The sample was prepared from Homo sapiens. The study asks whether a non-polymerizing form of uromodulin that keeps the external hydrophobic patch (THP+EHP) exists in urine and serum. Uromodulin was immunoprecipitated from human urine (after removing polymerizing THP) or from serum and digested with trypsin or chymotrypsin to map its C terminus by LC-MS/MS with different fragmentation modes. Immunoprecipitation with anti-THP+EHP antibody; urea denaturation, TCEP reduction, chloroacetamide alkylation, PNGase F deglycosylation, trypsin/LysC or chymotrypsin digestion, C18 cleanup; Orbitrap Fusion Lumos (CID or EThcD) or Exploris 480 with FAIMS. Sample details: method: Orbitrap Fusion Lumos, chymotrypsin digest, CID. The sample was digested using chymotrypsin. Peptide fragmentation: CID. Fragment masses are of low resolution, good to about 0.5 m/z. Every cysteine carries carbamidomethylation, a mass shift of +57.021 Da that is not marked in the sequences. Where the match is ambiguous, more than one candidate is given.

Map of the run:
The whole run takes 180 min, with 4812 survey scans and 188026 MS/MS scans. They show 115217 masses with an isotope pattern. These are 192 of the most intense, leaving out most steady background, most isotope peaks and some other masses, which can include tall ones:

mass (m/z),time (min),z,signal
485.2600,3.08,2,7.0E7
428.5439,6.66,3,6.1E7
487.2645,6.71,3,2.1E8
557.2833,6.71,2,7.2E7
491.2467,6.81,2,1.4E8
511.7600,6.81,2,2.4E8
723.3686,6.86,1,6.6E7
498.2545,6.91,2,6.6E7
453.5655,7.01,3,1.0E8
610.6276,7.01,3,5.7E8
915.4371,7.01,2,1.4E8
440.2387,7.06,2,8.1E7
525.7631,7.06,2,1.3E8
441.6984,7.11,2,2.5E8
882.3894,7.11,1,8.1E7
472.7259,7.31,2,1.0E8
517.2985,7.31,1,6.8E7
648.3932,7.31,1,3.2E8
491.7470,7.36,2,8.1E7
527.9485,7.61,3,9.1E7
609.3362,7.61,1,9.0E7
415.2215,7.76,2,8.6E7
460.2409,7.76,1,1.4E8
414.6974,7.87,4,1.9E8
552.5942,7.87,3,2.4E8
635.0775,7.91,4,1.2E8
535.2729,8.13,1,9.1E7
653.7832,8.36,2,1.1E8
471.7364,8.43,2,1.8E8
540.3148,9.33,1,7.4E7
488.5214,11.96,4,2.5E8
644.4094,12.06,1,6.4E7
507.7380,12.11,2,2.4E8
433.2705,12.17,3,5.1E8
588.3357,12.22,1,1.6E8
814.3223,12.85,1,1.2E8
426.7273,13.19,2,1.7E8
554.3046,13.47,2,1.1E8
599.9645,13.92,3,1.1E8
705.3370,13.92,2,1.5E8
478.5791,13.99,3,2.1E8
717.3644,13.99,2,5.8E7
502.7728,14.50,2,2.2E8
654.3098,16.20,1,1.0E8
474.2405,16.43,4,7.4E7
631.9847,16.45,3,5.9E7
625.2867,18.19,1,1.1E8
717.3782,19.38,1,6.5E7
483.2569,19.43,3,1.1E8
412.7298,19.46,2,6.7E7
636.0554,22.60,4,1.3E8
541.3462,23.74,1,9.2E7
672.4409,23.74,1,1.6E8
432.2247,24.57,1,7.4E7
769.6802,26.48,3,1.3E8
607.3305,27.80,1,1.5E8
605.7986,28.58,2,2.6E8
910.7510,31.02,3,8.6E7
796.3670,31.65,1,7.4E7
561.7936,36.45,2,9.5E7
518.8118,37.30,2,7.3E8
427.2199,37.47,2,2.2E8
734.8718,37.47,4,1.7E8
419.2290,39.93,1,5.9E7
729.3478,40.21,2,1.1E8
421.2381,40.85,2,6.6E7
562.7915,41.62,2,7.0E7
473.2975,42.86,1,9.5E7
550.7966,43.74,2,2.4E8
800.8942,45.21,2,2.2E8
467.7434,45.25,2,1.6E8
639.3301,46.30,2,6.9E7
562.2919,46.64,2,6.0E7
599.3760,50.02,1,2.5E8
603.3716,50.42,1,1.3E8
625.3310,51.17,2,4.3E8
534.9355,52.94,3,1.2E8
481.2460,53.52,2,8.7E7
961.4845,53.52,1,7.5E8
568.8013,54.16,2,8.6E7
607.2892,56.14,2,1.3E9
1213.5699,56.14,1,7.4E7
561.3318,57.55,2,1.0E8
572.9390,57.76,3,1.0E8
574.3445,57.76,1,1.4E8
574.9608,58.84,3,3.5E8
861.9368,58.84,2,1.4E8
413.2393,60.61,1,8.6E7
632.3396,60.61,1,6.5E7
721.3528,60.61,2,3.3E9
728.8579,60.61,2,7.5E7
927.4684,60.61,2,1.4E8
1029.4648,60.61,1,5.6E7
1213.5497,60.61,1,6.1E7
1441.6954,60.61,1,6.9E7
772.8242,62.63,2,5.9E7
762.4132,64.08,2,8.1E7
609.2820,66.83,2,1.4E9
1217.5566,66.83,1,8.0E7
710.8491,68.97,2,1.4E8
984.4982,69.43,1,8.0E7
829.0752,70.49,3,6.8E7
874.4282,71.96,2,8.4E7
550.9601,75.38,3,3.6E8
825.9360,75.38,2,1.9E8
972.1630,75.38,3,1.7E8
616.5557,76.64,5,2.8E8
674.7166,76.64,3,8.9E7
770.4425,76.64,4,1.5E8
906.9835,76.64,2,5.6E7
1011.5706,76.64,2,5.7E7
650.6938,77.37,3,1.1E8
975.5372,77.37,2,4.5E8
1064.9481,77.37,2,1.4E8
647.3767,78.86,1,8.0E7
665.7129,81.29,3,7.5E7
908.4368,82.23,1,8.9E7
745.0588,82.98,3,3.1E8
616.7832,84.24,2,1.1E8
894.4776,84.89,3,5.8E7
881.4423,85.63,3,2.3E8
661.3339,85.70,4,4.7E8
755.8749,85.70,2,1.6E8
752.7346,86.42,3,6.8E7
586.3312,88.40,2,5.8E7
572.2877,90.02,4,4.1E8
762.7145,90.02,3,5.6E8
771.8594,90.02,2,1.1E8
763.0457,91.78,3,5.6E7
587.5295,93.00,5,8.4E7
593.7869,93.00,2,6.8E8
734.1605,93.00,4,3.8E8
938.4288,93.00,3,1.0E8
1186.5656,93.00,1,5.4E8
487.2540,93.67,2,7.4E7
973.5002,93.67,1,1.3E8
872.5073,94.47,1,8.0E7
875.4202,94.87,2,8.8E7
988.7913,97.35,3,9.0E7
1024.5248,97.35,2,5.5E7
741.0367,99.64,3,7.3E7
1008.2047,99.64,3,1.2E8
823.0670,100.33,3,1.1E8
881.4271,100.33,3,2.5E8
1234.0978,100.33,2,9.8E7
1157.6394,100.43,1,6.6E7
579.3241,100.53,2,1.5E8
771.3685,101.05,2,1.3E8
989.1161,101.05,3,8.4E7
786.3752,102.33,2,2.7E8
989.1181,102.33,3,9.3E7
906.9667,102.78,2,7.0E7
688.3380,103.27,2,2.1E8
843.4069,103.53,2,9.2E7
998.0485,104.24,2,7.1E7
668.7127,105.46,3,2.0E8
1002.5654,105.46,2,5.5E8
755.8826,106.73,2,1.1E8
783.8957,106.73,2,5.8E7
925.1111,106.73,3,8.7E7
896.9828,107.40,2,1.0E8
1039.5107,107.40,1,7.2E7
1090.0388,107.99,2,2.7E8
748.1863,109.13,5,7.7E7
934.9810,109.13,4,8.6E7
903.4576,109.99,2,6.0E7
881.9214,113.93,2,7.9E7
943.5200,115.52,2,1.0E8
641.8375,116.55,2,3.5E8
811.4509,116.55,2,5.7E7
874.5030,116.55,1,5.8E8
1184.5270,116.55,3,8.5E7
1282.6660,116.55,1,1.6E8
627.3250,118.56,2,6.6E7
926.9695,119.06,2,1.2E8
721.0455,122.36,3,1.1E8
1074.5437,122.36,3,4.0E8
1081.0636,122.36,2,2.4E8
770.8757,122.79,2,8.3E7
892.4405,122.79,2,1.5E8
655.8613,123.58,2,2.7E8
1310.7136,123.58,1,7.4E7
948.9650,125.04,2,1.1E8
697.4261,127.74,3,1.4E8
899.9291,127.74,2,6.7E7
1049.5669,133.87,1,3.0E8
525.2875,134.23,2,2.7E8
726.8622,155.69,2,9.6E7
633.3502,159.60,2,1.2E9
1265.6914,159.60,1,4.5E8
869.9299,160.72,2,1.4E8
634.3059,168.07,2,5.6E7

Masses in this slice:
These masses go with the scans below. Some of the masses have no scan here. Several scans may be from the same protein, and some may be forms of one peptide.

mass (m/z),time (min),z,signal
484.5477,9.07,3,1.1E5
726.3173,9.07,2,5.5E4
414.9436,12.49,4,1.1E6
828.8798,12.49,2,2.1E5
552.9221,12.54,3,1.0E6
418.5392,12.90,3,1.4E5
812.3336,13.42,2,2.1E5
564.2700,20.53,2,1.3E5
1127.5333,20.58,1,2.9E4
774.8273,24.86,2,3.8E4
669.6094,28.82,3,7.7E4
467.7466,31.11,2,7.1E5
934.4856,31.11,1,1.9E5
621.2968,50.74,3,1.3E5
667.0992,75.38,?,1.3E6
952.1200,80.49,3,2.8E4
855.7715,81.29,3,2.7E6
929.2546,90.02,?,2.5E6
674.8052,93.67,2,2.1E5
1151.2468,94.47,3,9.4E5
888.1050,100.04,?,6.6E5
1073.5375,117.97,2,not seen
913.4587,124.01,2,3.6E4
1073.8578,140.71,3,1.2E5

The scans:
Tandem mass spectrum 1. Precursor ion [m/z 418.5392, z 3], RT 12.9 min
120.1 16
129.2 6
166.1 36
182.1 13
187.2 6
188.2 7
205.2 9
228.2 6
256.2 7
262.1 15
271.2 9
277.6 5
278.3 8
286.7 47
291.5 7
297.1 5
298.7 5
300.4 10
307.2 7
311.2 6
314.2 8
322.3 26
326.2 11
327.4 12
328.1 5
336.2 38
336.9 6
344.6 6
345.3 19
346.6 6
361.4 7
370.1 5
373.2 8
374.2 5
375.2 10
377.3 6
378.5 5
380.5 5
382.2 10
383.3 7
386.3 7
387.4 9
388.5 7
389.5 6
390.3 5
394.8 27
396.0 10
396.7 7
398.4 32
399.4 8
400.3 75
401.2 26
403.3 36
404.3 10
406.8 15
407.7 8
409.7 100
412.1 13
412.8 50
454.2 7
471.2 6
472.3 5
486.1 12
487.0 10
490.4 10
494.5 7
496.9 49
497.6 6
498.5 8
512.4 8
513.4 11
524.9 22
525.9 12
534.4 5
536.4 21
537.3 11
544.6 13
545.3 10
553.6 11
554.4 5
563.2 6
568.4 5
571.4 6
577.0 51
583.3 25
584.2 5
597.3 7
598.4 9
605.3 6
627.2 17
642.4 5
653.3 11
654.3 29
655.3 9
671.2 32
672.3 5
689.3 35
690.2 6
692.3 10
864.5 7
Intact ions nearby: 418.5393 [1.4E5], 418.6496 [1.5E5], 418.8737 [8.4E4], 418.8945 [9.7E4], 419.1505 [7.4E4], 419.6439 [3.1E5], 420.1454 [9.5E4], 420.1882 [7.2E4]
Best candidate: TCKPIAEKCF (0.99)
What each peak is:
y1	166.1
y2	326.2
y3	454.2
y4	583.3
y5	654.3
y7	864.5
y8(2+)	496.9
y9(2+)	577.0
b2	262.1
b6	671.2
b6(2+)	336.2
p-18(3+)	412.8
imm(F)	120.1
y4+i	584.2
y5+i	655.3
b6+i	672.3

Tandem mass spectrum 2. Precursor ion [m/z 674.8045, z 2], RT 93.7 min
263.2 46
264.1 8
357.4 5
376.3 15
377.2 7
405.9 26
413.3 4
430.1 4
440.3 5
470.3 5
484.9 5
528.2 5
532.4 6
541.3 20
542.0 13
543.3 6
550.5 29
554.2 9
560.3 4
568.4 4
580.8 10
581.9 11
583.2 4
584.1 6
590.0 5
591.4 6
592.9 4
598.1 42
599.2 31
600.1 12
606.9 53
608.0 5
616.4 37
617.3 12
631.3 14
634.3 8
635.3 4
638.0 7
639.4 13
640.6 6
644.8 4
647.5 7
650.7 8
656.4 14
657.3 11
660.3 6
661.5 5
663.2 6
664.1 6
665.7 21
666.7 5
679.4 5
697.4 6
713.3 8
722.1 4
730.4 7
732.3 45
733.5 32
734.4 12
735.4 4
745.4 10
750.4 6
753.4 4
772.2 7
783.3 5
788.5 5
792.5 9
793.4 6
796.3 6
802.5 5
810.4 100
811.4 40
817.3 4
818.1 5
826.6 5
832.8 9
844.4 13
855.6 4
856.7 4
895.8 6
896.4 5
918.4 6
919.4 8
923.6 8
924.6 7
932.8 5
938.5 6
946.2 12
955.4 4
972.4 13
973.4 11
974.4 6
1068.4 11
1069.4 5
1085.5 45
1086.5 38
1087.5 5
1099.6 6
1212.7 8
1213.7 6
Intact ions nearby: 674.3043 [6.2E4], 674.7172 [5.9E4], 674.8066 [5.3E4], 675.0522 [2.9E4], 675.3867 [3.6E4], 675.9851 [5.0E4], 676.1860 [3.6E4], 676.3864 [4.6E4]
Best candidate: GGNSNGEPCVLPF with an M+1 precursor (0.90)
What each peak is:
y2	263.2
y3	376.3
y6	732.3
y8	918.4
b5	430.1
b7	616.4
b8	713.3
b10	972.4
b11	1085.5
b10-17	955.4
b11-17	1068.4
b7+i	617.3
b10+i	973.4
b11-17+i	1069.4
b11+i	1086.5

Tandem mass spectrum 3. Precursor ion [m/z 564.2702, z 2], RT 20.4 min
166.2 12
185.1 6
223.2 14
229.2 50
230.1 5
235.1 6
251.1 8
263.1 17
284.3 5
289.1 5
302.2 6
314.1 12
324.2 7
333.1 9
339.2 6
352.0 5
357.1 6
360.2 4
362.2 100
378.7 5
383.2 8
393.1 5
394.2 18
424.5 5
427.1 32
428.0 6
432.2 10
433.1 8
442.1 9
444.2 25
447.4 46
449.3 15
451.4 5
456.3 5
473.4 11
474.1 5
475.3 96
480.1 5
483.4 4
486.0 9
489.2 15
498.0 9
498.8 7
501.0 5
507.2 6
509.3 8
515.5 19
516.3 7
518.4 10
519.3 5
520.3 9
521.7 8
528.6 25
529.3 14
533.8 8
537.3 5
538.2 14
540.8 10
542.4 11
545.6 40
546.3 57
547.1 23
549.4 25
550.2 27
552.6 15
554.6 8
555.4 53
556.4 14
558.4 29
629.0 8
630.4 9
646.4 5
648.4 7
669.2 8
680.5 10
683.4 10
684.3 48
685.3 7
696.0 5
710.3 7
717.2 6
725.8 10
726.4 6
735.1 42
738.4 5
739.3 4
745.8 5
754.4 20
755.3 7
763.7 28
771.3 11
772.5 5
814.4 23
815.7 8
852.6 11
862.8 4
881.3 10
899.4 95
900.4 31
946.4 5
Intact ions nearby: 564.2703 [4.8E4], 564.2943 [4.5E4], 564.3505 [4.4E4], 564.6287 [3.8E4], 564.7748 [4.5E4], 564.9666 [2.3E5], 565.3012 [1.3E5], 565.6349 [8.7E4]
Best candidate: AQNPSGESQPL (0.99)
What each peak is:
y2	229.2
y3	357.1
y4	444.2
y6	630.4
y8	814.4
b3	314.1
b7	684.3
b8	771.3
b9	899.4
b4-18	393.1
b4-17	394.2
b6-18	537.3
b6-17	538.2
b9-18	881.3
a4	383.2
b7+i	685.3
b8+i	772.5
b9+i	900.4

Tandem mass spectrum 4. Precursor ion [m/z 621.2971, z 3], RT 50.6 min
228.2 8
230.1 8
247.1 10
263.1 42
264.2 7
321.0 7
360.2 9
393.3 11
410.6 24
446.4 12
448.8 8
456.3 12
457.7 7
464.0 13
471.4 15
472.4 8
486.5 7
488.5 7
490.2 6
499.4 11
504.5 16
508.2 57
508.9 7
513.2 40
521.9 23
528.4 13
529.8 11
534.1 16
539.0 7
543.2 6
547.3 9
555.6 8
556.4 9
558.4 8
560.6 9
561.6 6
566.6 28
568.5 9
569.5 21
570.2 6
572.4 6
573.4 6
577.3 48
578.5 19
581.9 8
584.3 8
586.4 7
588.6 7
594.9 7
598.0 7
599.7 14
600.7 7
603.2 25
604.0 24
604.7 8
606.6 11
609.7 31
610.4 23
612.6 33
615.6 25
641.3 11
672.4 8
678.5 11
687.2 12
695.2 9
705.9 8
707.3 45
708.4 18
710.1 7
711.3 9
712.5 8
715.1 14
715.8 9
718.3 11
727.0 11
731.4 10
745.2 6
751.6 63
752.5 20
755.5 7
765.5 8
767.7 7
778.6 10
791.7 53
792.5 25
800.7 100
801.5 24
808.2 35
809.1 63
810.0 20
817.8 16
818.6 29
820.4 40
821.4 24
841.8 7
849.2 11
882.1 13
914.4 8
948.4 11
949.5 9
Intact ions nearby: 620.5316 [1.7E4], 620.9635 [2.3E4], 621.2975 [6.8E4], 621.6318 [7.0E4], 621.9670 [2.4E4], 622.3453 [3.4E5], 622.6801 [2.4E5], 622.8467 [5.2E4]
Best candidate: VQTRGGNSNGALCHFPF (0.99)
What each peak is:
y2	263.1
y4	547.3
y5	707.3
y6	820.4
y7(2+)	446.4
y8	948.4
y16(2+)	882.1
b2	228.2
b9	914.4
b9(2+)	457.7
b11(2+)	521.9
b14(2+)	727.0
b15(2+)	800.7
b16(2+)	849.2
p-18(3+)	615.6
y5+i	708.4
y6+i	821.4

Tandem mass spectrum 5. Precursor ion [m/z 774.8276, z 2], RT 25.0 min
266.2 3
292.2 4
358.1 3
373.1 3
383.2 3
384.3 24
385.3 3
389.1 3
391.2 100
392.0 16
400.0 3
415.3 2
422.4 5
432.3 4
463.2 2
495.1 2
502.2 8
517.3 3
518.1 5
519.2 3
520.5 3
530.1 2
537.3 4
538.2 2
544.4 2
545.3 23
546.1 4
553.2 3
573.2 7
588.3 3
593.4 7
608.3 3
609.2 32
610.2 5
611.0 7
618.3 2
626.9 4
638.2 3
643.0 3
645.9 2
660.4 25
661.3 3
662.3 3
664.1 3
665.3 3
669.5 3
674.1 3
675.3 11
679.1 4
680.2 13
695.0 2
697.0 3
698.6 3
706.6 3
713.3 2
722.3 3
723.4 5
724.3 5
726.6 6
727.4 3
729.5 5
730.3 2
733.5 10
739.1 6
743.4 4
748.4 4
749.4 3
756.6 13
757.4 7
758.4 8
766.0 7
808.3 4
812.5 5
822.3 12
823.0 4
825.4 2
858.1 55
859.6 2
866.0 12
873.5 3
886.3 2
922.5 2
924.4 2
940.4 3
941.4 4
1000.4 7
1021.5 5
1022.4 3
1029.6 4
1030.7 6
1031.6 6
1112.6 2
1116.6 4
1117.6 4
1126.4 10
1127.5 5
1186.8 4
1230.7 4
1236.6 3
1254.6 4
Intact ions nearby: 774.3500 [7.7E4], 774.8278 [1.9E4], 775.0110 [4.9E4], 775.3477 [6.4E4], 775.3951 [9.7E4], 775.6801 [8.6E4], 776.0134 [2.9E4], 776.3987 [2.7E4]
Best candidate: CGTTQNYDADQKF with an M+1 precursor (0.90)
What each peak is:
y4	537.3
y5	608.3
y6	723.4
y7	886.3
y8	1000.4
b7	825.4
b8	940.4
b10	1126.4
b11	1254.6
b5-18	530.1
b7-17	808.3
b10+i	1127.5

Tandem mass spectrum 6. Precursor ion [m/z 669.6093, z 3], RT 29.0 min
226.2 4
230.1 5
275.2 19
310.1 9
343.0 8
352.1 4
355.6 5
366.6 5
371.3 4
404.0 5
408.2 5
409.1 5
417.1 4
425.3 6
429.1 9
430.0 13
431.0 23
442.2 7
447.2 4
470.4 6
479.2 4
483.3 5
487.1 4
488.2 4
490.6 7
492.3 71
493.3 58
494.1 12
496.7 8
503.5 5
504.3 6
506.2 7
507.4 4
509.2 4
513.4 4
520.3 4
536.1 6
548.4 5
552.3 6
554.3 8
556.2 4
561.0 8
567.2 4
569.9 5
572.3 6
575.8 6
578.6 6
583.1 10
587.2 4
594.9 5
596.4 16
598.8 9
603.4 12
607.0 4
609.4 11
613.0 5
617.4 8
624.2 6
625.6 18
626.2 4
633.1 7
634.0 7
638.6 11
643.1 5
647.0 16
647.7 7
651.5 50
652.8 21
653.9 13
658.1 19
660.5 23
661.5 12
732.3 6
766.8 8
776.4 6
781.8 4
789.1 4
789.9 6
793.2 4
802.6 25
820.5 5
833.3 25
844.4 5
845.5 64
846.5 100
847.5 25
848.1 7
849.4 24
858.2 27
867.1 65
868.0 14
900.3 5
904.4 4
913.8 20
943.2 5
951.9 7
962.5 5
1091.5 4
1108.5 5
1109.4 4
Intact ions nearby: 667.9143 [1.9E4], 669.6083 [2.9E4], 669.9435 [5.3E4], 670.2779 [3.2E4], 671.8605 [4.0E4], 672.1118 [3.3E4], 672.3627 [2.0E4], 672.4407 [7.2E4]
Best candidate: NCESKPEAEETCFDKY (0.99)
What each peak is:
y3	425.3
y4	572.3
y5	732.3
y6	833.3
y7	962.5
y8	1091.5
y13(2+)	802.6
y14(2+)	867.1
b2	275.2
b3	404.0
b7	845.5
b11(2+)	638.6
b14(2+)	849.4
b15(2+)	913.8
b15(3+)	609.4
y4-18	554.3
y14-18(2+)	858.2
y2 or b5(2+)	310.1

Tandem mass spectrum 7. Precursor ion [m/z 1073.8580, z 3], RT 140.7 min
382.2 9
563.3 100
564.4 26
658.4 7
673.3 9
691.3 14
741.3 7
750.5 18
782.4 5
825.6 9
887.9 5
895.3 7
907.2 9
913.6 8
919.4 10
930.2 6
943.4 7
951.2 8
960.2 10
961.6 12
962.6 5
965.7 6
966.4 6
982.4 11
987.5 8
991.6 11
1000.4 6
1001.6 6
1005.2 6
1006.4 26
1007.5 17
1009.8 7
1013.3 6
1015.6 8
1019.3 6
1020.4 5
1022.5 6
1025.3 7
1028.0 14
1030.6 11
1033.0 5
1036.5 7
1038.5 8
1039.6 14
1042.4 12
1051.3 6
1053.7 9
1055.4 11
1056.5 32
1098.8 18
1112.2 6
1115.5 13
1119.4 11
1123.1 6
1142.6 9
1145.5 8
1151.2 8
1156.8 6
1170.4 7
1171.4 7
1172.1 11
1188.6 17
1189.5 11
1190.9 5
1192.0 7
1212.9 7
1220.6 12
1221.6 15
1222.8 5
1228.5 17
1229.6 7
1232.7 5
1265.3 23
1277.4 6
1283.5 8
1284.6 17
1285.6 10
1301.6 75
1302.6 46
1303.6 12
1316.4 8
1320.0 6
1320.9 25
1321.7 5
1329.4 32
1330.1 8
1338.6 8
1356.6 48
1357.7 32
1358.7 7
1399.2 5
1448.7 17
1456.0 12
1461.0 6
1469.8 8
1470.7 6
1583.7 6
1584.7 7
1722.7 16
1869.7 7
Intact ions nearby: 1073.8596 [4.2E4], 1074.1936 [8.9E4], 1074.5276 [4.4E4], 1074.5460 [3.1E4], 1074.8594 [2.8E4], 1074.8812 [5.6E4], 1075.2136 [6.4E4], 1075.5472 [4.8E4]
Best candidate: SPSVEGSSTELNLPETANSVTLSDLQPGVQY (0.90)
What each peak is:
y5	563.3
y6	691.3
y8	919.4
y9	1006.4
y11	1220.6
b12	1188.6
b13	1301.6
b19(2+)	951.2
b20(2+)	1000.4
b23(2+)	1151.2
b25(2+)	1265.3
b26(2+)	1329.4
b29(2+)	1456.0
y6-18	673.3
b10-18	943.4
b11-18	1056.5
b13-18	1283.5
b13-17	1284.6
b20-18(2+)	991.6
y5+i	564.4
y9+i	1007.5
b12+i	1189.5
b13-17+i	1285.6
b13+i	1302.6

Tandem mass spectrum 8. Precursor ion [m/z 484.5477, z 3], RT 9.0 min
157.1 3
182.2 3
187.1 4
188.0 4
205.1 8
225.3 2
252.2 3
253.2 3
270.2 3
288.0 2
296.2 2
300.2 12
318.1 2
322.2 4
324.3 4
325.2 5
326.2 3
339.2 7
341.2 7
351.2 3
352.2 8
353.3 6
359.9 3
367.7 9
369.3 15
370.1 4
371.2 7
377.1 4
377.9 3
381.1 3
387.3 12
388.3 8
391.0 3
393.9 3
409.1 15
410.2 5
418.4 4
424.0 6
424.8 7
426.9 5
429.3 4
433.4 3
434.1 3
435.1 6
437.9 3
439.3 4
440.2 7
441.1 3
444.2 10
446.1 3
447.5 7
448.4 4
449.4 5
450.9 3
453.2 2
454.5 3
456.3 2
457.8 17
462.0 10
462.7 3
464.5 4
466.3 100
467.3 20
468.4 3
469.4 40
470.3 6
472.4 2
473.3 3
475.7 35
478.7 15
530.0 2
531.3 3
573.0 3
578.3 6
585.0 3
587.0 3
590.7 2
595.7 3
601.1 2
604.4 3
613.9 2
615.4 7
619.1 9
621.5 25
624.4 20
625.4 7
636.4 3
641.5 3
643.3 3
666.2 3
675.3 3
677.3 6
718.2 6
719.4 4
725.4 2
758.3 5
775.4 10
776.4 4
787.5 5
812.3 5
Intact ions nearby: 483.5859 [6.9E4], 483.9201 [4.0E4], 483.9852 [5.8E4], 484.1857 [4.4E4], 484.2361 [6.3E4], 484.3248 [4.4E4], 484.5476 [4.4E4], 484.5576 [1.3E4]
Best candidate: RCTCVGNGRGEW (0.99)
What each peak is:
y1	205.1
y7	775.4
b4	578.3
b5	677.3
b6(2+)	367.7
b11(2+)	624.4
b2-17	300.2
b8-18(2+)	444.2
p-18(3+)	478.7
y7+i	776.4

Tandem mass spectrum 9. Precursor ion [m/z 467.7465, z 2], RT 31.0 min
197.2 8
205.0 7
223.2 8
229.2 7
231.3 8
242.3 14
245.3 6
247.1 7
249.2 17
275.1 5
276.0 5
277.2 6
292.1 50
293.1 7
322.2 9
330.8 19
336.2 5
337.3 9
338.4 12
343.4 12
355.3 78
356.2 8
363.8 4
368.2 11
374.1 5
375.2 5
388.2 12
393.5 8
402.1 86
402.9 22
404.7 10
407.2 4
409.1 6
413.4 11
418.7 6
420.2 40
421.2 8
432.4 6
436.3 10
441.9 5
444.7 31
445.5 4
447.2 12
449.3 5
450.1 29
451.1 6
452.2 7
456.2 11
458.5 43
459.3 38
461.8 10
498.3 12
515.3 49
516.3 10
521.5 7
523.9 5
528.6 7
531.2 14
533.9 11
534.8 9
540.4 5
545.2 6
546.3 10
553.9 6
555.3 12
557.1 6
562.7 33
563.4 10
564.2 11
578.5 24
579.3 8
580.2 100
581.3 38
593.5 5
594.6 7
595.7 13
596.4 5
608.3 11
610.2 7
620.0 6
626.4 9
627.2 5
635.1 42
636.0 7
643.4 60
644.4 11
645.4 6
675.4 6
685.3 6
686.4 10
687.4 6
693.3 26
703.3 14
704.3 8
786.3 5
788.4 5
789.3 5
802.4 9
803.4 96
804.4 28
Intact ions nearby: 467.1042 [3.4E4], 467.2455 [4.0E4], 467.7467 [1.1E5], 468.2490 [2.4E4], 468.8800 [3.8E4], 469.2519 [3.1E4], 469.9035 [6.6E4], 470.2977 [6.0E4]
Best candidate: KLLCQCL (0.85)
What each peak is:
y2	292.1
y3	420.2
y4	580.2
y5	693.3
b2	242.3
b3	355.3
b4	515.3
b5	643.4
b6	803.4
y6-18	788.4
b3-18	337.3
b4-17	498.3
b6-17	786.3
p-18(2+)	458.5
b3+i	356.2
y3+i	421.2
b4+i	516.3
y4+i	581.3
b5+i	644.4
b6+i	804.4

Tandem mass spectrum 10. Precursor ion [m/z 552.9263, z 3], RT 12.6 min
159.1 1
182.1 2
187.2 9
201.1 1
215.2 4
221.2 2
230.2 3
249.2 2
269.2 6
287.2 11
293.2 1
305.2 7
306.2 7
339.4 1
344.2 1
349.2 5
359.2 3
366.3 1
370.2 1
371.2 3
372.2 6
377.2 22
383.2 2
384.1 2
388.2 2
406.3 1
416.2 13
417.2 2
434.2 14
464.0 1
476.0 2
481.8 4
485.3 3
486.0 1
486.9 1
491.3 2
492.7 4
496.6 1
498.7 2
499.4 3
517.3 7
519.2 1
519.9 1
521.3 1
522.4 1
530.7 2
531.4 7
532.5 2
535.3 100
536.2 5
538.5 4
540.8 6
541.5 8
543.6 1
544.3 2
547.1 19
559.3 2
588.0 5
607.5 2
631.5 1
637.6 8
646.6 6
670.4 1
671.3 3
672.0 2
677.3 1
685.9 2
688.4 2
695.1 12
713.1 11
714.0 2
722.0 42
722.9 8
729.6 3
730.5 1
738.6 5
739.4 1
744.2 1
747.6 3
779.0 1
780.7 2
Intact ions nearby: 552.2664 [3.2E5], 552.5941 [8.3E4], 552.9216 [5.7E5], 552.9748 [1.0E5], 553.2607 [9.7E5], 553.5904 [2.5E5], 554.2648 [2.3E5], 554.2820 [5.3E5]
Best candidate: TLTKDEYERHN[+0.9840]SY (0.85)
What each peak is:
y2	269.2
y7(2+)	485.3
y9(2+)	607.5
y11(2+)	722.0
b2	215.2
b11(2+)	695.1
y11-18(2+)	713.1
a2	187.2
a4	416.2
p-18(3+)	547.1

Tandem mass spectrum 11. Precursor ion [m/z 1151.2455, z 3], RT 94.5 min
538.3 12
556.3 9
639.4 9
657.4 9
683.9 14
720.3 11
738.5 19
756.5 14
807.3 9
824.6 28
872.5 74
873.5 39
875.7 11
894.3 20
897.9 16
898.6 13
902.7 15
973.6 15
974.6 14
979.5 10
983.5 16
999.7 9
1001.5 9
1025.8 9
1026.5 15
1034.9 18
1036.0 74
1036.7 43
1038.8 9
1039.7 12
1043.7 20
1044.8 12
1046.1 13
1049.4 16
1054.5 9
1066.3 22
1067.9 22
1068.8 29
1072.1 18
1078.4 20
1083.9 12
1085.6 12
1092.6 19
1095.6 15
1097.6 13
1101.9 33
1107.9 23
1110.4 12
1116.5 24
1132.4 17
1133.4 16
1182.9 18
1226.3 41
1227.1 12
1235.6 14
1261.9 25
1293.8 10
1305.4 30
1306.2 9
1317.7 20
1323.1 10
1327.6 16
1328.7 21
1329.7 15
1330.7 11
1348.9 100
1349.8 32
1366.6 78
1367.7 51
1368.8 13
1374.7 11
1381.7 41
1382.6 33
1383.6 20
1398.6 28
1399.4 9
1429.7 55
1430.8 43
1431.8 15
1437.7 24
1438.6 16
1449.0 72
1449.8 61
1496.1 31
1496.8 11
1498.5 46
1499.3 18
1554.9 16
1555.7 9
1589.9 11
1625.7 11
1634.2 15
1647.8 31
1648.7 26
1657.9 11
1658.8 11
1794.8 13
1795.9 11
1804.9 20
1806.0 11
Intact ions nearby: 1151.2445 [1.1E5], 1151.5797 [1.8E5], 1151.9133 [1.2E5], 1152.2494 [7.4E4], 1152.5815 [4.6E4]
Best candidate: GVRPSQGGEAPREVTSDSGSIVVSGLTPGVEYVY with an M+2 precursor (0.60)
What each peak is:
y10	1097.6
y14	1496.1
y32(2+)	1647.8
b11	1036.7
b21(2+)	1034.9

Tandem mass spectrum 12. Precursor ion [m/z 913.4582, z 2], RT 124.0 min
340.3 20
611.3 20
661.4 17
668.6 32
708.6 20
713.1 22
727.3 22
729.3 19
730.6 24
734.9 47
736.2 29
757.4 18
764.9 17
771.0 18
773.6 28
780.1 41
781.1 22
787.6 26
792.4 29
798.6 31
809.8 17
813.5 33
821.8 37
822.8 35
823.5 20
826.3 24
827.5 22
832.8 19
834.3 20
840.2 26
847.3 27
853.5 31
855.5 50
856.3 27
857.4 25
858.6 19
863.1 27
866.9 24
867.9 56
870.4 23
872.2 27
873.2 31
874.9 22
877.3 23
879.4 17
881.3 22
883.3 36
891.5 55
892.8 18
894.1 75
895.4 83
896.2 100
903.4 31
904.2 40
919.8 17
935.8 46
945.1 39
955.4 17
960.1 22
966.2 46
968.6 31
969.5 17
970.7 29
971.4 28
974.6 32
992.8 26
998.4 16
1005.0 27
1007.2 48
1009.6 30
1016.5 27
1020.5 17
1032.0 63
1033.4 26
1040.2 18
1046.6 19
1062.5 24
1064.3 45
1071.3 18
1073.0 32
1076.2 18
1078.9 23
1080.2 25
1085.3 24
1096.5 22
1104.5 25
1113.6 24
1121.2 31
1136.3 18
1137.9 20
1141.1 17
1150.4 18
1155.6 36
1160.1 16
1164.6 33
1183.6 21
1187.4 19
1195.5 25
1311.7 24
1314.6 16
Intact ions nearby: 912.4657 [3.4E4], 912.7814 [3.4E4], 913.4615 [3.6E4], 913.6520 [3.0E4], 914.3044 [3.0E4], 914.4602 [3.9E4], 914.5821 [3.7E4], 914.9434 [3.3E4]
Best candidate: unassigned

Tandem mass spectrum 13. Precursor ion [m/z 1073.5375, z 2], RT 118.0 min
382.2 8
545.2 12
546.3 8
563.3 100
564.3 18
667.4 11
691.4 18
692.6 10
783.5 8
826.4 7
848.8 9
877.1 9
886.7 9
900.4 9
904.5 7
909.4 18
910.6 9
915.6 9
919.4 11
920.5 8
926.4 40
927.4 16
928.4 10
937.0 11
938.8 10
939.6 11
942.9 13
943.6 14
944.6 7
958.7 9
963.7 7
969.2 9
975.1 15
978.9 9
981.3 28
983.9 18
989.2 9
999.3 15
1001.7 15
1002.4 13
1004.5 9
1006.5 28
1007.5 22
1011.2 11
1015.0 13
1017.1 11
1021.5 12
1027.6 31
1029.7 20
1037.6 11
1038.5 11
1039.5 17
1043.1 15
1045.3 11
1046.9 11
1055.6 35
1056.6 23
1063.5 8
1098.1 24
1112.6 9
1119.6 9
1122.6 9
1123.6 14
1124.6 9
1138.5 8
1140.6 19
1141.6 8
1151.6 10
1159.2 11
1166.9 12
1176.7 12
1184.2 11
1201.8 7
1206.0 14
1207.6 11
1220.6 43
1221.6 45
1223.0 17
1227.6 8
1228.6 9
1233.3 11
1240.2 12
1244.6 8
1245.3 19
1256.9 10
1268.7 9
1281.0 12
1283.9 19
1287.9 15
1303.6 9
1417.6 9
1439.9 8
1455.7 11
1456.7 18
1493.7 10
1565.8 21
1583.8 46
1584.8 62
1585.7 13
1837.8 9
Compared with scan 7, the neutral mass is about 1073.49 Da lighter. Recurring here: that scan's y5, y6, y8, y9 and y11.
Best candidate: NLPETANSVTLSDLQPGVQY (0.90)
What each peak is:
y5	563.3
y6	691.4
y8	919.4
y9	1006.5
y10	1119.6
y11	1220.6
b9	926.4
b10	1027.6
b11	1140.6
b12	1227.6
b14	1455.7
b15	1583.8
y5-18	545.2
b9-17	909.4
b11-18	1122.6
b11-17	1123.6
b15-18	1565.8
a11	1112.6
y5+i	564.3
b9-17+i	910.6
y8+i	920.5
b9+i	927.4
y9+i	1007.5
b11-17+i	1124.6
b11+i	1141.6

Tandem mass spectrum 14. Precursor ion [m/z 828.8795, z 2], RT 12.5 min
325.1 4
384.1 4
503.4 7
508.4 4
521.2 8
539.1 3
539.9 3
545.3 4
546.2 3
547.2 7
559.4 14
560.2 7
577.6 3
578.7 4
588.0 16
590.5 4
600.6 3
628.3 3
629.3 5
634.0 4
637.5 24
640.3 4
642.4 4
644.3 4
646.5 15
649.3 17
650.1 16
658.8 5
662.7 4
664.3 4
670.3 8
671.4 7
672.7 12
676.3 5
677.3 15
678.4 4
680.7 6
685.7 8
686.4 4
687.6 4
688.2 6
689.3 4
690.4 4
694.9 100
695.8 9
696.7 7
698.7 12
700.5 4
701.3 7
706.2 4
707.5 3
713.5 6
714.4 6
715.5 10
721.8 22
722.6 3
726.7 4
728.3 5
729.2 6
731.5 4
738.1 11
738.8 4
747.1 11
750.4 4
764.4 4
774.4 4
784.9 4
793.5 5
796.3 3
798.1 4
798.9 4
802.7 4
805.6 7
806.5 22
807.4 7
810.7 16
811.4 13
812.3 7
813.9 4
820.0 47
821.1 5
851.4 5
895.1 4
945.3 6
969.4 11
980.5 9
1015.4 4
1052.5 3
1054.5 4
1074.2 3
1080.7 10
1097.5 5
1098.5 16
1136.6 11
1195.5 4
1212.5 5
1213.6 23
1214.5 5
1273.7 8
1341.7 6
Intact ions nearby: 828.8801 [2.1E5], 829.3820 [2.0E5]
Best candidate: TLTKDEYERHN[+0.9840]SY (0.98)
What each peak is:
y3	384.1
y4	521.2
y5	677.3
y6	806.5
y7	969.4
y8	1098.5
y9	1213.6
y11(2+)	721.8
b5	559.4
b7	851.4
b8	980.5
b9	1136.6
b10	1273.7
b10(2+)	637.5
b11(2+)	694.9
y9-18	1195.5
b6-18	670.3
p-18(2+)	820.0
b5+i	560.2
y5+i	678.4
y6+i	807.4
y9+i	1214.5

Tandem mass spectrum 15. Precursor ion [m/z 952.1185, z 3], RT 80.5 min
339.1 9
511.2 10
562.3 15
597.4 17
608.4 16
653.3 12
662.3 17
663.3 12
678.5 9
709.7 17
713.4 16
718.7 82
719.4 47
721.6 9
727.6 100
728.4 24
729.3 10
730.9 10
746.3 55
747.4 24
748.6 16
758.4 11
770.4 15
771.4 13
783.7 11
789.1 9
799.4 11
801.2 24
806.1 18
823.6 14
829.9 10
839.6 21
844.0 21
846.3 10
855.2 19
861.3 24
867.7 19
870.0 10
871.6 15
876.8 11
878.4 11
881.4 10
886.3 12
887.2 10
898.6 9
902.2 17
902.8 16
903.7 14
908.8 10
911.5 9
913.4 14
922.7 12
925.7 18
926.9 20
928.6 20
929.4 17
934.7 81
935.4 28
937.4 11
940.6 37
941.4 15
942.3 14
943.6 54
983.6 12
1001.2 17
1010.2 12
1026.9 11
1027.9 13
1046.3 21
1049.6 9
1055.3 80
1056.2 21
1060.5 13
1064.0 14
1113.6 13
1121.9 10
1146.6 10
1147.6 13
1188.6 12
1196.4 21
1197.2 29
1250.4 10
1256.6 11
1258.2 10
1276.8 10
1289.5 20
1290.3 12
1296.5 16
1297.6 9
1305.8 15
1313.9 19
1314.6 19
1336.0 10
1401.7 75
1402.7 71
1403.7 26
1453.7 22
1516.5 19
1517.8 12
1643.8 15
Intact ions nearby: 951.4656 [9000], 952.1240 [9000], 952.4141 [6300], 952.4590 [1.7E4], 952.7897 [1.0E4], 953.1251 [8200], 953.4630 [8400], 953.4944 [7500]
Best candidate: VTHPGYDTGNGIQLPGTSGQQPSVGQQM (0.90)
What each peak is:
y5	562.3
y7	746.3
y11	1146.6
y14	1401.7
b7	770.4
b8	871.6
b9	928.6
b14	1453.7
b14(2+)	727.6
b17(2+)	855.2
b18(2+)	898.6
b21(2+)	1055.3
b26(2+)	1289.5
y7-18	728.4
y7-18+i	729.3
y7+i	747.4
y14+i	1402.7

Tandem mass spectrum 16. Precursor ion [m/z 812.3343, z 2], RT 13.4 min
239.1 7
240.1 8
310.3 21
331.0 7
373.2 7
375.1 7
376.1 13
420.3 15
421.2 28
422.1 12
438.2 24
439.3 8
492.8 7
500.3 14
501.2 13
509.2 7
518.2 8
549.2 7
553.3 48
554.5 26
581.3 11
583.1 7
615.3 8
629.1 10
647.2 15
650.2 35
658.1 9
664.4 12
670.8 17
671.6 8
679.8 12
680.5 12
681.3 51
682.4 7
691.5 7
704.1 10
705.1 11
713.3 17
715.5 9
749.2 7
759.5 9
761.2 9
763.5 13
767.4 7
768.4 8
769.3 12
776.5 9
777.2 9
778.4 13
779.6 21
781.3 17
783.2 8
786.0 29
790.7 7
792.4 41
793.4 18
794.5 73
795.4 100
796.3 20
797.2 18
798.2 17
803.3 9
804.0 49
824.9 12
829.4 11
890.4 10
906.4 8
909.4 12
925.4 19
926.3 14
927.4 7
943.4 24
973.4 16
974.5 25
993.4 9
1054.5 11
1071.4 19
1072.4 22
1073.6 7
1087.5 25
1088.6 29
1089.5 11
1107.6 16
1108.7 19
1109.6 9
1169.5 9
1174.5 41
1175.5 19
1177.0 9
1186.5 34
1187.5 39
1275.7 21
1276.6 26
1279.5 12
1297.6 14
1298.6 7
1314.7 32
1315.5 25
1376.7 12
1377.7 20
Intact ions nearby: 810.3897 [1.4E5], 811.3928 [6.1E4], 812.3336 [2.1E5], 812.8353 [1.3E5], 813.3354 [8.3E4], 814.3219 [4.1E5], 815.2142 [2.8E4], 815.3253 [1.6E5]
Best candidate: CSTTSNYEQDQKY (0.99)
What each peak is:
y2	310.3
y3	438.2
y4	553.3
y5	681.3
y7	973.4
y8	1087.5
y9	1174.5
y10	1275.7
y11	1376.7
b8	943.4
b9	1071.4
b10	1186.5
b11	1314.7
y3-18	420.3
y5-17	664.4
b3-18	331.0
b8-18	925.4
b9-17	1054.5
b10-17	1169.5
b11-17	1297.6
a5	509.2
p-18(2+)	803.3
y3+i	439.3
y5+i	682.4
y9+i	1175.5
b11-17+i	1298.6
b11+i	1315.5

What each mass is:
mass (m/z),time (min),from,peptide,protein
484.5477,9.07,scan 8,RCTCVGNGRGEW,FN1
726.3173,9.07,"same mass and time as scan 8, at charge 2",RCTCVGNGRGEW,FN1
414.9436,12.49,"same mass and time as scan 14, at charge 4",TLTKDEYERHN[+0.9840]SY,-
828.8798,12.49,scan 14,TLTKDEYERHN[+0.9840]SY,-
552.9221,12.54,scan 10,TLTKDEYERHN[+0.9840]SY,-
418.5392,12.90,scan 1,TCKPIAEKCF,FN1
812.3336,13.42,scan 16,CSTTSNYEQDQKY,FN1
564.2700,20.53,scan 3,AQNPSGESQPL,FN1
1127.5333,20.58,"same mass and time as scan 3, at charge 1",AQNPSGESQPL,FN1
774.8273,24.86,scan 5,CGTTQNYDADQKF with an M+1 precursor,FN1
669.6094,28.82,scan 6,NCESKPEAEETCFDKY,FN1
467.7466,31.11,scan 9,KLLCQCL,FN1
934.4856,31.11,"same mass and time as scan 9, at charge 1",KLLCQCL,FN1
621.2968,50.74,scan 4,VQTRGGNSNGALCHFPF,FN1
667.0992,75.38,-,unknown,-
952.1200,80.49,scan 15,VTHPGYDTGNGIQLPGTSGQQPSVGQQM,FN1
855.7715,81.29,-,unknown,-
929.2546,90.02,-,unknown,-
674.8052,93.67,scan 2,GGNSNGEPCVLPF with an M+1 precursor,FN1
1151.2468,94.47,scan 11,GVRPSQGGEAPREVTSDSGSIVVSGLTPGVEYVY with an M+2 precursor (uncertain),"FN1, if the peptide is right"
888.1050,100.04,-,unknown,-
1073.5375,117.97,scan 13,NLPETANSVTLSDLQPGVQY,FN1
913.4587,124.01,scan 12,unknown,-
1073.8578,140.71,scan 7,SPSVEGSSTELNLPETANSVTLSDLQPGVQY,FN1

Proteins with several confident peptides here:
- Scans 1, 2, 3, 4, 5, 6, 7, 8, 9, 13, 15 and 16: 12 peptides of Fibronectin (FN1, P02751). These scans cover residues 86-101, 178-187, 352-364, 386-398, 408-424, 446-458, 495-506, 846-876, 1705-1715, 2114-2141 and 2321-2327 of its 2477 residues. Scan 11 may belong here too.